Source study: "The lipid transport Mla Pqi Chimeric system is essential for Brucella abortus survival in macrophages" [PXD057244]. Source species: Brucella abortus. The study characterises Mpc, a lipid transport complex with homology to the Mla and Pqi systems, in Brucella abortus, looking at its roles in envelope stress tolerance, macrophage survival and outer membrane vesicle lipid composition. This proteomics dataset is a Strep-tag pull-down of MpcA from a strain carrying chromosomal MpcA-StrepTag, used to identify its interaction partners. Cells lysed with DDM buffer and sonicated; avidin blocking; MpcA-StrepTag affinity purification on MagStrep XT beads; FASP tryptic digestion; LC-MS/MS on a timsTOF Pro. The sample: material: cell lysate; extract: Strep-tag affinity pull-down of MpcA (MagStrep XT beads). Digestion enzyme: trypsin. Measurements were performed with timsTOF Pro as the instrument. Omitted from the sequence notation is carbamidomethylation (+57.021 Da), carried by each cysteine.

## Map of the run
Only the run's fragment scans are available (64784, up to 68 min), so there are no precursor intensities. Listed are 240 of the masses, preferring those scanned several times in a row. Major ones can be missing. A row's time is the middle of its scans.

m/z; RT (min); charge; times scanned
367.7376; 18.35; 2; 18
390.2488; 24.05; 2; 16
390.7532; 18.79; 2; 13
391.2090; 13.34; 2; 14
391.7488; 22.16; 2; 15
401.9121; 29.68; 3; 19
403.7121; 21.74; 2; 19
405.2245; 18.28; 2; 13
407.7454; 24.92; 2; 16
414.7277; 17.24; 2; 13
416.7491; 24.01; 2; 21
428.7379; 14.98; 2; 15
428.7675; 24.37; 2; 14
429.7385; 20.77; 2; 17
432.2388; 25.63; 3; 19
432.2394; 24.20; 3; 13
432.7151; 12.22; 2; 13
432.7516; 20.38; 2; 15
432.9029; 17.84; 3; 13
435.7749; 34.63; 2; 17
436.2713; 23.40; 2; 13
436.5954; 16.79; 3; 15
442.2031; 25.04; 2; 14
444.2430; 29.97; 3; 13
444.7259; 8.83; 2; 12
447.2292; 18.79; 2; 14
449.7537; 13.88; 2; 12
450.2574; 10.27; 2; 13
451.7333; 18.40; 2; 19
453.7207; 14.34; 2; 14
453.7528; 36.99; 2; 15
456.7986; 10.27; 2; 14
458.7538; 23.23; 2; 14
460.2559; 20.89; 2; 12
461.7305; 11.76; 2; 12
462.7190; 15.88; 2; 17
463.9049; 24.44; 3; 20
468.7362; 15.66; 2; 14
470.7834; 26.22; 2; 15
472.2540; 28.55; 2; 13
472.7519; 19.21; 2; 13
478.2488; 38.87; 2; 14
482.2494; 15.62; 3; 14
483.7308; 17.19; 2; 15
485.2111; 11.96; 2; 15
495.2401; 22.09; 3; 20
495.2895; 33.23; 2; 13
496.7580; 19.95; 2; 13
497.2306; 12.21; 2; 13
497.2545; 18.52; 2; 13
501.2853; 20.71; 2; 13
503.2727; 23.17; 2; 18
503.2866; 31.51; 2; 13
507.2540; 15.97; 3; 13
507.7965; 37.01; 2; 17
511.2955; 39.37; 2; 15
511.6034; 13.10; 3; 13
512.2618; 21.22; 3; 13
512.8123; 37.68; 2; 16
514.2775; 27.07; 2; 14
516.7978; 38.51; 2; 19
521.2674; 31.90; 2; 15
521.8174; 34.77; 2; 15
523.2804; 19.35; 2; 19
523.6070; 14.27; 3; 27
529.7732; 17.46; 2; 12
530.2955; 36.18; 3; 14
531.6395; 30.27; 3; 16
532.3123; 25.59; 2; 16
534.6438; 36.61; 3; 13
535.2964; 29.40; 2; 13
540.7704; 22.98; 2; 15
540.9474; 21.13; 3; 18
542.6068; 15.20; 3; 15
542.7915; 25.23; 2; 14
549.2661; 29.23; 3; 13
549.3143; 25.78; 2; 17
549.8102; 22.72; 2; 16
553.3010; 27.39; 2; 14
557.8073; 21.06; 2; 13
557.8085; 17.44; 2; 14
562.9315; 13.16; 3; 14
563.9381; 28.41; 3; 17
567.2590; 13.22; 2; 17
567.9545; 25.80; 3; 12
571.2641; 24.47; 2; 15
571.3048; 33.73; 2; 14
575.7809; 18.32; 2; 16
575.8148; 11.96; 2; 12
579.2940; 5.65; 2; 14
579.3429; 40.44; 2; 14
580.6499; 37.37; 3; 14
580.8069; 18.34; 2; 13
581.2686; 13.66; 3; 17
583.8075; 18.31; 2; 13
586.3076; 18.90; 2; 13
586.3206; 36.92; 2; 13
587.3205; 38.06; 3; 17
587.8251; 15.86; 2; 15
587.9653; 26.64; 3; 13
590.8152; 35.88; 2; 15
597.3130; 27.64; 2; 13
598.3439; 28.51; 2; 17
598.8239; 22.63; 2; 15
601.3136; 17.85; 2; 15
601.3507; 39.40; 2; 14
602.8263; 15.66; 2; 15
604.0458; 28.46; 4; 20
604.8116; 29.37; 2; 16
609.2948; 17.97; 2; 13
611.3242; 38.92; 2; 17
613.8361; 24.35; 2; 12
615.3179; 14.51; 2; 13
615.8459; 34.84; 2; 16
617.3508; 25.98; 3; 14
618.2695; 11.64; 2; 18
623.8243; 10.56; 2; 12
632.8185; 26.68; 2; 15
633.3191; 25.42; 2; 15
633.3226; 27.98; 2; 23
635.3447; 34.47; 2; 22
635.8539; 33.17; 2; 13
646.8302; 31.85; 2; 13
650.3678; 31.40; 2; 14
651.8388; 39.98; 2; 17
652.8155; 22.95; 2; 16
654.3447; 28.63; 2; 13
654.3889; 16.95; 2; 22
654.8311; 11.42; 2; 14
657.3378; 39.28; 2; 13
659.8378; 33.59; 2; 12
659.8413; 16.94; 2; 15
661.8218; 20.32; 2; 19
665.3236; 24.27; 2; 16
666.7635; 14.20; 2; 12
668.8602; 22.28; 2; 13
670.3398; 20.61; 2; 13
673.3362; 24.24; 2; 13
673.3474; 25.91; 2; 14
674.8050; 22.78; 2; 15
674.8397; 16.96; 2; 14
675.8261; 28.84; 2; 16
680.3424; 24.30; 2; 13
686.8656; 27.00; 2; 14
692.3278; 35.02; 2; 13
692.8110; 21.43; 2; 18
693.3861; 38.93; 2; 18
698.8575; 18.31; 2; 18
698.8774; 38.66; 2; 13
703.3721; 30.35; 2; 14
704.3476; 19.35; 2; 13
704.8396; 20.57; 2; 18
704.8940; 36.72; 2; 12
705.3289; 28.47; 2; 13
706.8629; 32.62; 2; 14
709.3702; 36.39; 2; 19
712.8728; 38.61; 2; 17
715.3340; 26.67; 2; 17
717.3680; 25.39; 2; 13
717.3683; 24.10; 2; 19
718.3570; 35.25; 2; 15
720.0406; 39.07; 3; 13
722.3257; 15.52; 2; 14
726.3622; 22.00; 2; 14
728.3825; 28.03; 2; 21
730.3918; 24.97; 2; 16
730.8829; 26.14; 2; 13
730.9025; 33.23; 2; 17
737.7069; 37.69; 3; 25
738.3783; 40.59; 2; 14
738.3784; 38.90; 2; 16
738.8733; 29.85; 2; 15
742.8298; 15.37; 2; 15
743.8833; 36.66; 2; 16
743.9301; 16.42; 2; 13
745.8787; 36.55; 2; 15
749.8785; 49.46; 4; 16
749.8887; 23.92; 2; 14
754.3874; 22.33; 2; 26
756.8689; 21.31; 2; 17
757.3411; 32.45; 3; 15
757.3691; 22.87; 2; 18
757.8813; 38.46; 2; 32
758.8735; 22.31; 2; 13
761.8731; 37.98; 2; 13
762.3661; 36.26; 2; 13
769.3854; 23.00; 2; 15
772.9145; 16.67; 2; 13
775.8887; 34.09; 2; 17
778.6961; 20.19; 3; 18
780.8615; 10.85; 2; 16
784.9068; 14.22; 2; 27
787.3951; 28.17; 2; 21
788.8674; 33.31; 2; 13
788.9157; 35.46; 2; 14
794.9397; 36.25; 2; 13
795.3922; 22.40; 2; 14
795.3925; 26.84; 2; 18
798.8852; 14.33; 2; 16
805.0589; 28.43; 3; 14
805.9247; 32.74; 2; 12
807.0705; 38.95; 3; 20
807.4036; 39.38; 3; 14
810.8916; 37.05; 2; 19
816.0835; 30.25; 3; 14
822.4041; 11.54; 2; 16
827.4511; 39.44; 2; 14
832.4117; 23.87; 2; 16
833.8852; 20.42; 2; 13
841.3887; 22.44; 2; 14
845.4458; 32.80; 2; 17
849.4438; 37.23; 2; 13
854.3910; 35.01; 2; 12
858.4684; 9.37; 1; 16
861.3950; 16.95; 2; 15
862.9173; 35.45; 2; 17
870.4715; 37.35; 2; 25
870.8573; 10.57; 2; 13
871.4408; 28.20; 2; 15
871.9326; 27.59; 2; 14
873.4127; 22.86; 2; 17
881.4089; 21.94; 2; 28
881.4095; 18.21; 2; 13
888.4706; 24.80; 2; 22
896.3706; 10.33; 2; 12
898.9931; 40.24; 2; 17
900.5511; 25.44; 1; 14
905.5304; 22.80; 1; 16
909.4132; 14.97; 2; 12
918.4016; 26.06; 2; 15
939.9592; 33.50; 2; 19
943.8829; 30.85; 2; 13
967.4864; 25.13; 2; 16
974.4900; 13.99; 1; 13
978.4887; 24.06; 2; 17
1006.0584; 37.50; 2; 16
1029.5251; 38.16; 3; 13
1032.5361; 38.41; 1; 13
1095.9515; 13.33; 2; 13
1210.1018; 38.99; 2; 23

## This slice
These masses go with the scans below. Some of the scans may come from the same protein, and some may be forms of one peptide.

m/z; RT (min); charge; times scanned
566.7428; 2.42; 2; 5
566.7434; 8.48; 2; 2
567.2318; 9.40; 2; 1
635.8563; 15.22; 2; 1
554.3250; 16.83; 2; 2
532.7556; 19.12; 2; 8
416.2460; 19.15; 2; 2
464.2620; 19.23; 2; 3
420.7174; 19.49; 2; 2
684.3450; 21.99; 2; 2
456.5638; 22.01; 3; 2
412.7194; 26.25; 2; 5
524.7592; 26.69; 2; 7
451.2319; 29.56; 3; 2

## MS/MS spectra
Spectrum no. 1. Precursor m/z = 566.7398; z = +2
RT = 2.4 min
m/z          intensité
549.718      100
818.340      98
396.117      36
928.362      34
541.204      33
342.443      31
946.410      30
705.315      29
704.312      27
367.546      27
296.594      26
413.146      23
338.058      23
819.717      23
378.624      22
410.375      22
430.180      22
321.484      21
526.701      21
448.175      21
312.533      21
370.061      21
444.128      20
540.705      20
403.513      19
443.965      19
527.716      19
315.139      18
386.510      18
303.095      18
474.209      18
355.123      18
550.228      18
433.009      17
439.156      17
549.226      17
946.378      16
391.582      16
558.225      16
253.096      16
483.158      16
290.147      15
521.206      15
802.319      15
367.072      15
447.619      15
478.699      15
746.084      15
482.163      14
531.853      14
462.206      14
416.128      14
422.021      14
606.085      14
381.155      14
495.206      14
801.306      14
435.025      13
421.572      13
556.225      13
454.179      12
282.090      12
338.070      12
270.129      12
First choice: WQDQNGNDR
Confidence: 98%
Protein: Single-stranded DNA-binding protein (ssb, P0C118)
Ions assigned:
y2: 290.147
b2: 315.139
b3-NH3: 413.146
b3: 430.180
b4-NH3: 541.204
b4: 558.225
y7-NH3: 801.306
y7: 818.340
y8: 946.410

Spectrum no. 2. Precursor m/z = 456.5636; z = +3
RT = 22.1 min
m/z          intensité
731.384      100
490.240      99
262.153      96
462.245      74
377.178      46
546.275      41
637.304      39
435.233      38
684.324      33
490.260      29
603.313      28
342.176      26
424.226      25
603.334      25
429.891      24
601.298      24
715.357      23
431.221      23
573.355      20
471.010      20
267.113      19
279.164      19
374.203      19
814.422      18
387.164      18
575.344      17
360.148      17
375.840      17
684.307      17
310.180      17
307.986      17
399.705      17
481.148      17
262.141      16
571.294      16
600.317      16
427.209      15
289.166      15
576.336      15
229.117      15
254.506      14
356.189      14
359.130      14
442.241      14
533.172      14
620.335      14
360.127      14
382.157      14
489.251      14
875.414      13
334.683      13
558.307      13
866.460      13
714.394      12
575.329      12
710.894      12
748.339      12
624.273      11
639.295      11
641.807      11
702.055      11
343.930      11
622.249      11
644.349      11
First choice: FRGELQM(+15.99)LDSR
Confidence: 99%
Protein: Single-stranded DNA-binding protein (ssb, P0C118)
Ions assigned:
y2: 262.153
y3-NH3: 360.148
y3: 377.178
parent-CH4SO+++: 435.233
a4: 462.245
b4: 490.240
y4: 490.260
a5: 575.329
b5: 603.334
y5: 637.304
b6: 731.384
y6-NH3: 748.339
b7-CH4SO: 814.422

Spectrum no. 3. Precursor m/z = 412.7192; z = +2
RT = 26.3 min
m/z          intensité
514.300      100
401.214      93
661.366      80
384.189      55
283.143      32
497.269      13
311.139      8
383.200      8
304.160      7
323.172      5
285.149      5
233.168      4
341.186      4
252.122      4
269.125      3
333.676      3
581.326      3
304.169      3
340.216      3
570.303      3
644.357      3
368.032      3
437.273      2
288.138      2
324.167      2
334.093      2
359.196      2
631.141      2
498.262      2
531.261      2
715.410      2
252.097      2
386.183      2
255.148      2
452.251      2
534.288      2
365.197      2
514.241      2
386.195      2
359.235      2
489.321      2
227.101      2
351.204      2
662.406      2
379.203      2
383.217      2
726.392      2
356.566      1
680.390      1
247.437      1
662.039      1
First choice: YLAMAQK
Confidence: 60%
Also possible: another sequence or form (confidence 40%)
Protein: Transglycosylase SLT domain protein (BruAb1_1438, Q57C66), if the peptide is right
Ions assigned:
y5-NH3: 531.261
y6: 661.366

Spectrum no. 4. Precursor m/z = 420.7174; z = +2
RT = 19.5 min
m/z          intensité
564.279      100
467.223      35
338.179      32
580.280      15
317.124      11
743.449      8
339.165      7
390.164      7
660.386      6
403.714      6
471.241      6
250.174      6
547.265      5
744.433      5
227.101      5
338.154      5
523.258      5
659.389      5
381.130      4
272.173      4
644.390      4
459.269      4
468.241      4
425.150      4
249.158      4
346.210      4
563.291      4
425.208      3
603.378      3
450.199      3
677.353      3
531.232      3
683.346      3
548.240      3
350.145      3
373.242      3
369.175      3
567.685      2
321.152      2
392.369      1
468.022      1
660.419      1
First choice: YLAM(+15.99)AQK
Confidence: 90%
Protein: Transglycosylase SLT domain protein (BruAb1_1438, Q57C66)
Ions assigned:
a2: 249.158
y3: 346.210
y5-NH3: 547.265
y5: 564.279
y6: 677.353

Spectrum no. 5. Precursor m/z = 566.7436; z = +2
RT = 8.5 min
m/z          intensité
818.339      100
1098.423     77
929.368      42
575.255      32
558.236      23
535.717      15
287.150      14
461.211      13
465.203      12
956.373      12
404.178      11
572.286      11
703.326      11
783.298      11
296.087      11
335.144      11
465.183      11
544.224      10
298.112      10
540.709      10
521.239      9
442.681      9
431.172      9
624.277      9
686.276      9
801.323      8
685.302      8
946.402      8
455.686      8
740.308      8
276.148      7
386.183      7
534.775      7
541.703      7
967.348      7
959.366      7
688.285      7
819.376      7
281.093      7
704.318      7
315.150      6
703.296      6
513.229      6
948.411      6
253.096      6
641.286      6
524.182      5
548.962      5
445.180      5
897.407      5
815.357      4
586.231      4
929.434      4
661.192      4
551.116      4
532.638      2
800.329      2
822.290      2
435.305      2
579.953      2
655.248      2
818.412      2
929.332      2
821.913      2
The same precursor as scan 1, but 6 min later. Recurring here: that scan's b4, y7 and y8.
First choice: WQDQNGNDR
Confidence: 99%
Protein: Single-stranded DNA-binding protein (ssb, P0C118)
Ions assigned:
a2: 287.150
b2: 315.150
y3-H2O: 386.183
y4: 461.211
y8-NH3++: 465.183
b4: 558.236
y5: 575.255
b5-NH3: 655.248
y6-H2O: 685.302
y6-NH3: 686.276
y6: 703.326
y7-H2O: 800.329
y7-NH3: 801.323
y7: 818.339
y8-NH3: 929.368
y8: 946.402

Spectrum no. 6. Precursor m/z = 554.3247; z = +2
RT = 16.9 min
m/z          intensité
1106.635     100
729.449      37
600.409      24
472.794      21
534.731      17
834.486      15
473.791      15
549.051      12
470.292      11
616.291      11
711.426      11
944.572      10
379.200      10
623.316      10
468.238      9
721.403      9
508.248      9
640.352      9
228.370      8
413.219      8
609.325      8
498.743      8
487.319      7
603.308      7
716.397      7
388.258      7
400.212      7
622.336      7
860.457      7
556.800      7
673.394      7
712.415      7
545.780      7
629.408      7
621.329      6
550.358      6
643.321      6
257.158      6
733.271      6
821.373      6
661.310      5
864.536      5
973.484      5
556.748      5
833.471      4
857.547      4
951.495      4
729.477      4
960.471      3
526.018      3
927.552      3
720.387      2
First choice: YSKEIVLQK
Confidence: 99%
Protein: Single-stranded DNA-binding protein (ssb, P0C118)
Ions assigned:
b3: 379.200
y3: 388.258
y4-NH3: 470.292
y8++: 472.794
y4: 487.319
b4: 508.248
y5: 600.409
b5-H2O: 603.308
b5: 621.329
y6-H2O: 711.426
y6-NH3: 712.415
b6: 720.387
y6: 729.449
b7: 833.471
y7: 857.547
y8-NH3: 927.552
y8: 944.572

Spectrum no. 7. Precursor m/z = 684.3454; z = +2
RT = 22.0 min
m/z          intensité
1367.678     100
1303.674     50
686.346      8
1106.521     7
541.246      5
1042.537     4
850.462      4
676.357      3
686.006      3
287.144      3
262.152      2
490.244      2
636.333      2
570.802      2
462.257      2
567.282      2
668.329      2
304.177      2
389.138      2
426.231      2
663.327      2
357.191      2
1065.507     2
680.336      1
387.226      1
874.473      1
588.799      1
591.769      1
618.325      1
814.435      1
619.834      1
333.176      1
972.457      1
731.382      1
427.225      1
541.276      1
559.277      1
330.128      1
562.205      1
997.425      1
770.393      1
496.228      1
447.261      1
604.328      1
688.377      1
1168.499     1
The same neutral mass as scan 2, at another charge and at about the same time. Recurring here: that scan's b4, b6 and y2.
First choice: FRGELQM(+15.99)LDSR
Confidence: 90%
Protein: Single-stranded DNA-binding protein (ssb, P0C118)
Ions assigned:
y2: 262.152
b2: 304.177
b6-H2O++: 357.191
b4: 490.244
b6: 731.382
b9-CH4SO: 1042.537
b9: 1106.521
parent: 1367.678

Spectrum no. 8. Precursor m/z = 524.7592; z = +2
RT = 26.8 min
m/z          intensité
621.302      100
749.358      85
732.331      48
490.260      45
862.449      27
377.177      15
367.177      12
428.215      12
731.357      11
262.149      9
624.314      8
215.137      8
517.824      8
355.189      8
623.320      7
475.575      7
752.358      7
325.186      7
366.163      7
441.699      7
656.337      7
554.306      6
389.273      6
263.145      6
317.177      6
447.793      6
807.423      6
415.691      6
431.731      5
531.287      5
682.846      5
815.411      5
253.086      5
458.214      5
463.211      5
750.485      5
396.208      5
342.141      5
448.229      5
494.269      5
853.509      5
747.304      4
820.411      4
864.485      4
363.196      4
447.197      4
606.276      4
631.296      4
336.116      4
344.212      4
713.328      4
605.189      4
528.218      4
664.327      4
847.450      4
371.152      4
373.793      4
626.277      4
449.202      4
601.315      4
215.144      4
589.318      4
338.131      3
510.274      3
Against scan 2, this peptide measures about 319.17 Da lighter. Recurring here: that scan's y2, y3 and y4.
First choice: GELQMLDSR
Confidence: 99%
Protein: Single-stranded DNA-binding protein (ssb, P0C118)
Ions assigned:
y2: 262.149
y3: 377.177
b4: 428.215
y7++: 431.731
y4: 490.260
y5: 621.302
y6-H2O: 731.357
y6-NH3: 732.331
y6: 749.358
y7: 862.449

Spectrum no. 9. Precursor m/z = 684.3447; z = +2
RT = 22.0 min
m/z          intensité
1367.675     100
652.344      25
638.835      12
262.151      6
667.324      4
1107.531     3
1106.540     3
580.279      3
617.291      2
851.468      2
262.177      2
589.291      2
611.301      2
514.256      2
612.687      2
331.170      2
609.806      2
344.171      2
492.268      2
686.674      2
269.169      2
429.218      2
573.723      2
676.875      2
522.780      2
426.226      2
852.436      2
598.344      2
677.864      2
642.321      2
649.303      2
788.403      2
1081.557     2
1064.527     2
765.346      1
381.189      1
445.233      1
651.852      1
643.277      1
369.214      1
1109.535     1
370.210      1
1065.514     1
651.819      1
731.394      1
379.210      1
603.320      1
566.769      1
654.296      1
The same precursor as scan 7 and at about the same time. Shared peaks include scan 7's b6, b9 and y2.
First choice: FRGELQM(+15.99)LDSR
Confidence: 90%
Protein: Single-stranded DNA-binding protein (ssb, P0C118)
Ions assigned:
y2: 262.151
b3-NH3: 344.171
b5: 603.320
parent-CH4SO++: 652.344
b6: 731.394
y6: 765.346
b9: 1106.540
parent: 1367.675

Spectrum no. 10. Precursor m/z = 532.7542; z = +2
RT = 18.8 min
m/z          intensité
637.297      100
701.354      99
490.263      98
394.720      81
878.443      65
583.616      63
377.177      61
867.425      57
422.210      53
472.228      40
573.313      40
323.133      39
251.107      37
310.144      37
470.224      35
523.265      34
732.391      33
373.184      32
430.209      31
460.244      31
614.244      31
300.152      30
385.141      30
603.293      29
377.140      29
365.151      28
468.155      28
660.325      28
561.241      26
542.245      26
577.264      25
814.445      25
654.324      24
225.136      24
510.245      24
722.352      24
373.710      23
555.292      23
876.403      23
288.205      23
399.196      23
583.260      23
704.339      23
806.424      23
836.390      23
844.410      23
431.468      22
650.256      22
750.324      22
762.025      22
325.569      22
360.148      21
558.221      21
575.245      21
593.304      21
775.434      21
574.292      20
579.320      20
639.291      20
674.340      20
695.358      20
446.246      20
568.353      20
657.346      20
Compared with scan 8, the neutral mass is about 15.99 Da heavier. Recurring here: scan 8's y3 and y4. Shifted by that mass: that scan's y5 to 637.297, y7 to 878.443.
First choice: GELQM(+15.99)LDSR
Confidence: 99%
Protein: Single-stranded DNA-binding protein (ssb, P0C118)
Ions assigned:
b3: 300.152
y5-H2O++: 310.144
y3-NH3: 360.148
y3: 377.177
y4: 490.263
b5-NH3: 558.221
b5: 575.245
y5: 637.297
y6-CH4SO: 701.354
y7-CH4SO: 814.445
y7: 878.443

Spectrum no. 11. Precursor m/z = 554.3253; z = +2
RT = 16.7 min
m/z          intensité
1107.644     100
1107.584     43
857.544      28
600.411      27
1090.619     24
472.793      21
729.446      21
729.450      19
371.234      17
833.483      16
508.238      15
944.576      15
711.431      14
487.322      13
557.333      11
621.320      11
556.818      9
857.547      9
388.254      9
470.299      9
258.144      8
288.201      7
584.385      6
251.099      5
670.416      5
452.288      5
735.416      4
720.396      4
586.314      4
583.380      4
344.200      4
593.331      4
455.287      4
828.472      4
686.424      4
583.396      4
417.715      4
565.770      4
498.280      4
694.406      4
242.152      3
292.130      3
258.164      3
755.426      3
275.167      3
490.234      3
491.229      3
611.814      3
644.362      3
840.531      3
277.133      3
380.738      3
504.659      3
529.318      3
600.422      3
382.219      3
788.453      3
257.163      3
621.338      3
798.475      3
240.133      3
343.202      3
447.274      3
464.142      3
The same precursor as scan 6 and at about the same time. The peaks in common include scan 6's b7, y3, y4, y5, y6, y7, y8 and y8++.
First choice: YSKEIVLQK
Confidence: 99%
Protein: Single-stranded DNA-binding protein (ssb, P0C118)
Ions assigned:
b2: 251.099
y2-H2O: 257.163
y2-NH3: 258.144
y2: 275.167
y3-NH3: 371.234
y3: 388.254
internal EIVL: 455.287
y4-NH3: 470.299
y8++: 472.793
y4: 487.322
b4-H2O: 490.234
b4: 508.238
y5-NH3: 583.380
a5: 593.331
y5: 600.411
b5: 621.320
y6-H2O: 711.431
b6: 720.396
y6: 729.450
b7: 833.483
y7-NH3: 840.531
y7: 857.547
y8: 944.576
parent: 1107.644

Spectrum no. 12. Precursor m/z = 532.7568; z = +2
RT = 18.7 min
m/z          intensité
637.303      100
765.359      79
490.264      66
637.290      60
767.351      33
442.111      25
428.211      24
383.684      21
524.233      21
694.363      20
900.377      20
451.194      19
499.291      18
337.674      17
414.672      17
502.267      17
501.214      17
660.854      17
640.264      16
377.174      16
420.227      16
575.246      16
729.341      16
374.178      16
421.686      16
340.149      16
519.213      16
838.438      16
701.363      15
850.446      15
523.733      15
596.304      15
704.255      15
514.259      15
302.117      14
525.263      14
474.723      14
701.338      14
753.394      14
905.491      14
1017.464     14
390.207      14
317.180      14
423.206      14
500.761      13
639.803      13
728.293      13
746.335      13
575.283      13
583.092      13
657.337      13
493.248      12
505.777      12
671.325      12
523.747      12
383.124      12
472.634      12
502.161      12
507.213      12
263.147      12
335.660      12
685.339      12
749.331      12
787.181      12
The same precursor as scan 10 and at about the same time. Shared peaks include scan 10's b5, y3, y4 and y5.
First choice: GELQM(+15.99)LDSR
Confidence: 99%
Protein: Single-stranded DNA-binding protein (ssb, P0C118)
Ions assigned:
y6-H2O++: 374.178
y3: 377.174
b4: 428.211
y4: 490.264
internal LQM(+15.99)L: 502.267
parent-H2O++: 523.747
parent-NH3++: 524.233
b5: 575.246
y5: 637.303
y6: 765.359

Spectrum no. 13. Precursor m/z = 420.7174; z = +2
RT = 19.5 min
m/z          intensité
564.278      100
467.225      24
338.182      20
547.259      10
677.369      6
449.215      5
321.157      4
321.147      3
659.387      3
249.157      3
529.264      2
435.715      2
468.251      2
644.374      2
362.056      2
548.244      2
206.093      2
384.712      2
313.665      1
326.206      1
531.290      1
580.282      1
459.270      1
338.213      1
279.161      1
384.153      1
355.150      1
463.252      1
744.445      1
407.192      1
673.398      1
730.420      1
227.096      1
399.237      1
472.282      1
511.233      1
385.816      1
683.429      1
First choice: YLAM(+15.99)AQK
Confidence: 65%
Also possible: another sequence or form (confidence 35%)
Protein: Transglycosylase SLT domain protein (BruAb1_1438, Q57C66), if the peptide is right
Ions assigned:
a2: 249.157
y5-NH3: 547.259
b5-H2O: 548.244
y5: 564.278
y6: 677.369

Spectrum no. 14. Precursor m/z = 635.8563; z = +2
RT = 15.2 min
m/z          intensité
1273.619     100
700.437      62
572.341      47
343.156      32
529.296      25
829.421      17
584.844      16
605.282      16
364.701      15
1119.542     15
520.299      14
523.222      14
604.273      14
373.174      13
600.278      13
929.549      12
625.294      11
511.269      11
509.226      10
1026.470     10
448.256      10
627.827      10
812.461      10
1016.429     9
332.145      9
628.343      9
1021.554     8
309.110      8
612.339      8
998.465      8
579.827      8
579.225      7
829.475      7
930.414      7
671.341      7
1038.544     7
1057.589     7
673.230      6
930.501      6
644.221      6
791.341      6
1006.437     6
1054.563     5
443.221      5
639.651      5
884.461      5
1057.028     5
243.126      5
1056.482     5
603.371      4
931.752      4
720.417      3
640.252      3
First choice: NVEVEKPSVAAK
Confidence: 90%
Protein: Transglycosylase SLT domain protein (BruAb1_1438, Q57C66)
Ions assigned:
b3: 343.156
y10-H2O++: 520.299
y10++: 529.296
y6: 572.341
y7: 700.437
y8-NH3: 812.461
y8: 829.475
y10: 1057.589

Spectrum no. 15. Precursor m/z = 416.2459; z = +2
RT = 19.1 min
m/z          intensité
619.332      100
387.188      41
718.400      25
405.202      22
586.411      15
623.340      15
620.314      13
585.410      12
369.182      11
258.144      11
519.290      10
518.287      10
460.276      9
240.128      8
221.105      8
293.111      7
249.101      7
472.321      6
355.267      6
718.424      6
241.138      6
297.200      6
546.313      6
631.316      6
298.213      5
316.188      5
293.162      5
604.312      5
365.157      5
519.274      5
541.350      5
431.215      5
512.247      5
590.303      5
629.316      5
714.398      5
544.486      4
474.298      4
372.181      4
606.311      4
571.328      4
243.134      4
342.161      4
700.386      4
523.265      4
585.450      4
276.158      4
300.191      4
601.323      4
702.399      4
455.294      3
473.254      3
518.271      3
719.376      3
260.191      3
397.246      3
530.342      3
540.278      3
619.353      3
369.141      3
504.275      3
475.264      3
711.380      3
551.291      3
First choice: LVTLEEK
Confidence: 99%
Protein: Phenazine biosynthesis protein, PhzF family (BruAb1_1370, Q57CD3)
Ions assigned:
internal LE: 243.134
y2-H2O: 258.144
y2: 276.158
internal LEE: 372.181
y3-H2O: 387.188
y3: 405.202
y4: 518.287
y5-H2O: 601.323
y5: 619.332
y6-H2O: 700.386
y6: 718.400

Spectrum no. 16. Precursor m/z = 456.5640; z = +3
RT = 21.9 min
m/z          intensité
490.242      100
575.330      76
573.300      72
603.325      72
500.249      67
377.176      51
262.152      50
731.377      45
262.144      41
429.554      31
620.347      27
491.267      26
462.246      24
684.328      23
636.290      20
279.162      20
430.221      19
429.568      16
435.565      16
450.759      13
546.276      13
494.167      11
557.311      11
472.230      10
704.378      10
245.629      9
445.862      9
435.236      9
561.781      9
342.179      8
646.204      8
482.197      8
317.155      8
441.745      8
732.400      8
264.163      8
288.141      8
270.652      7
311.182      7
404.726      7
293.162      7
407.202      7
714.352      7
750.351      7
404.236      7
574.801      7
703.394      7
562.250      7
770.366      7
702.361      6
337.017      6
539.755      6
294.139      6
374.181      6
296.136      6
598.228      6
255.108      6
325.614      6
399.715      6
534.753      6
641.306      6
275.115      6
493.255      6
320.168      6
Same precursor as scan 2 and at about the same time. Shared peaks include scan 2's b4, b5, b6, y2 and y3.
First choice: FRGELQM(+15.99)LDSR
Confidence: 99%
Protein: Single-stranded DNA-binding protein (ssb, P0C118)
Ions assigned:
y2: 262.152
b5-H2O++: 293.162
y6-H2O++: 374.181
y3: 377.176
a4: 462.246
b4-H2O: 472.230
b4: 490.242
y5-CH4SO: 573.300
a5: 575.330
b5: 603.325
a6: 703.394
b6-NH3: 714.352
b6: 731.377

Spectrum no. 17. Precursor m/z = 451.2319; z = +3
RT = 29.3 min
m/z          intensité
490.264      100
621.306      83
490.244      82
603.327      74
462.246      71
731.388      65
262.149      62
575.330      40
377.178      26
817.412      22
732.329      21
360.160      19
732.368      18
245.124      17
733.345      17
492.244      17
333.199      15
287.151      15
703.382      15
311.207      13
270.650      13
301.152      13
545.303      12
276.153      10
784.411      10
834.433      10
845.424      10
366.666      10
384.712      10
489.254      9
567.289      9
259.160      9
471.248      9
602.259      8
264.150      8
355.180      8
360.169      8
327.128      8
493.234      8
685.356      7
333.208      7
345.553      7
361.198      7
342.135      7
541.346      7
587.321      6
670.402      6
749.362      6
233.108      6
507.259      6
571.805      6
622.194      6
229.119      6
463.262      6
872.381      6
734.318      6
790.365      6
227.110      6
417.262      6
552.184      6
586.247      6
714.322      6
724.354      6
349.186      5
Compared with scan 2, this peptide measures about 16.00 Da lighter. The peaks in common include scan 2's b4, b5, b6, y2, y3 and y4. Shifted by that mass: scan 2's y5 to 621.306.
First choice: FRGELQMLDSR
Confidence: 99%
Protein: Single-stranded DNA-binding protein (ssb, P0C118)
Ions assigned:
internal LD: 229.119
y2-NH3: 245.124
y2: 262.149
b2-NH3: 287.151
a3: 333.208
internal MLD: 360.160
b3: 361.198
y6-NH3++: 366.666
y3: 377.178
a4: 462.246
b4: 490.244
y4: 490.264
a5: 575.330
b5: 603.327
y5: 621.306
b6: 731.388
y6-NH3: 732.329
y6: 749.362
y7-NH3: 845.424

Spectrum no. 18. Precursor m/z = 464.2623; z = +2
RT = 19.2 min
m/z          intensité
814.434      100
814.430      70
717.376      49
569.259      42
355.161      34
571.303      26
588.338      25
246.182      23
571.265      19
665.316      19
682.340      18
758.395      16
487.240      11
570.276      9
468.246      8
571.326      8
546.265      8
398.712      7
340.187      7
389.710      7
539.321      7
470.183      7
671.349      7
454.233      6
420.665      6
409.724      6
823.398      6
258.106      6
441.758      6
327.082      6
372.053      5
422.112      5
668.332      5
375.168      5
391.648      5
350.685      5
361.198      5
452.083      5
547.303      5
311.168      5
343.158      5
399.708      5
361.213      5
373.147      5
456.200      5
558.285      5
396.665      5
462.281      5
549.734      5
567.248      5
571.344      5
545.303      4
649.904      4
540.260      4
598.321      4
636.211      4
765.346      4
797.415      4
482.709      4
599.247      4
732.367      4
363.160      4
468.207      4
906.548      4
First choice: LPEQVDVK
Confidence: 99%
Protein: Phenazine biosynthesis protein, PhzF family (BruAb1_1370, Q57CD3)
Ions assigned:
y2: 246.182
b3: 340.187
y6-NH3++: 350.685
internal PEQ: 355.161
y3: 361.213
y7-H2O++: 398.712
internal PEQV: 454.233
b4: 468.246
internal PEQVD: 569.259
y5-NH3: 571.303
y5: 588.338
b6-NH3: 665.316
b6: 682.340
y6: 717.376
y7-NH3: 797.415
y7: 814.430

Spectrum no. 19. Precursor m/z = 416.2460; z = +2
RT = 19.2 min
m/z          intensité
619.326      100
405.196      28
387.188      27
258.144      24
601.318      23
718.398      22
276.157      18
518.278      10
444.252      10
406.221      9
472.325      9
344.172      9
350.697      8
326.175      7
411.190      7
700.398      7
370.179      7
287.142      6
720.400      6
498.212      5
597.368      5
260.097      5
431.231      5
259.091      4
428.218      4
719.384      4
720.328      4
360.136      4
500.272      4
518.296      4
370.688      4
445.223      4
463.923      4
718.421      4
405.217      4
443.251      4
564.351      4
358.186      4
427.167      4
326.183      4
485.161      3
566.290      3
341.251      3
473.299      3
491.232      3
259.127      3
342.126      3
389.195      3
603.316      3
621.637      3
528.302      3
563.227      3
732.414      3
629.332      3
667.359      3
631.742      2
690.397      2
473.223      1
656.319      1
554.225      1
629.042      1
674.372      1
Same precursor as scan 15 and at about the same time. The peaks in common include scan 15's y2, y3, y4, y5 and y6.
First choice: LVTLEEK
Confidence: 99%
Protein: Phenazine biosynthesis protein, PhzF family (BruAb1_1370, Q57CD3)
Ions assigned:
y2-H2O: 258.144
internal EE: 259.091
y2-NH3: 259.127
y2: 276.157
y6-H2O++: 350.697
y3-H2O: 387.188
y3: 405.196
internal VTLE: 443.251
internal TLEE: 473.223
y4-H2O: 500.272
y4: 518.278
y5-H2O: 601.318
y5: 619.326
b6-H2O: 667.359
y6: 718.398

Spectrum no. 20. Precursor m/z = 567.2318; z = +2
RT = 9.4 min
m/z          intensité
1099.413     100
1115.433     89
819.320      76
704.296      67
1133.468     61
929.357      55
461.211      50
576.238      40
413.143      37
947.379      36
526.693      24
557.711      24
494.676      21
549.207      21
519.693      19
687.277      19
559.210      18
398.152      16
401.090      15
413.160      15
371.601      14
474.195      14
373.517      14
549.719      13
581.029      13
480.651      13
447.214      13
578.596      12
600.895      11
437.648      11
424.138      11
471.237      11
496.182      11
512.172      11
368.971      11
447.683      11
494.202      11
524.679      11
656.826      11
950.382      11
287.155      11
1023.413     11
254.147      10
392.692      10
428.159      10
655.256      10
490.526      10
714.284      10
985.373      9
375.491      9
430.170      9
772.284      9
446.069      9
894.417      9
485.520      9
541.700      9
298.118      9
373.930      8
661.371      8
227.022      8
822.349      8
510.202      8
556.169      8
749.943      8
Against scan 5, this peptide measures about 0.98 Da heavier. Shared peaks include scan 5's y4. Shifted by that mass: scan 5's y5 to 576.238, y6 to 704.296, y7 to 819.320, y8 to 947.379.
First choice: WQDQN(+0.98)GNDR
Confidence: 98%
Protein: Single-stranded DNA-binding protein (ssb, P0C118)
Ions assigned:
b2-NH3: 298.118
b3-NH3: 413.143
b3: 430.170
y4: 461.211
y8++: 474.195
y5-NH3: 559.210
y5: 576.238
y6: 704.296
y7: 819.320
y8: 947.379
parent: 1133.468

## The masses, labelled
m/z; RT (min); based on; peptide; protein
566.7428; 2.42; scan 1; WQDQNGNDR; ssb
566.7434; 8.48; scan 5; WQDQNGNDR; ssb
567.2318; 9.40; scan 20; WQDQN(+0.98)GNDR; ssb
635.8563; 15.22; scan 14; NVEVEKPSVAAK; Transglycosylase SLT domain protein (Q57C66)
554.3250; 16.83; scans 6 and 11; YSKEIVLQK; ssb
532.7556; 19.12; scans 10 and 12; GELQM(+15.99)LDSR; ssb
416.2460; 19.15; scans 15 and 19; LVTLEEK; Phenazine biosynthesis protein, PhzF family (Q57CD3)
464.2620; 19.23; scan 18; LPEQVDVK; Phenazine biosynthesis protein, PhzF family (Q57CD3)
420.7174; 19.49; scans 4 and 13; YLAM(+15.99)AQK; Transglycosylase SLT domain protein (Q57C66)
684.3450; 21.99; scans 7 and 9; FRGELQM(+15.99)LDSR; ssb
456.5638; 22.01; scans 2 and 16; FRGELQM(+15.99)LDSR; ssb
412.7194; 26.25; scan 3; YLAMAQK (uncertain); Transglycosylase SLT domain protein (Q57C66), if the peptide is right
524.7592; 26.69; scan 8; GELQMLDSR; ssb
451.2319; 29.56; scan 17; FRGELQMLDSR; ssb

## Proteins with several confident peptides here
- Scans 1, 2, 5, 6, 7, 8, 9, 10, 11, 12, 16, 17 and 20: 4 peptides of Single-stranded DNA-binding protein (ssb, P0C118). These scans cover residues 89-117 of its 168 residues.
- Scans 4 and 14: 2 peptides of Transglycosylase SLT domain protein (BruAb1_1438, Q57C66). These scans cover residues 46-57 and 168-174 of its 214 residues. Scans 3 and 13 may belong here too.
- Scans 15, 18 and 19: 2 peptides of Phenazine biosynthesis protein, PhzF family (BruAb1_1370, Q57CD3). These scans cover residues 104-110 and 134-141 of its 308 residues.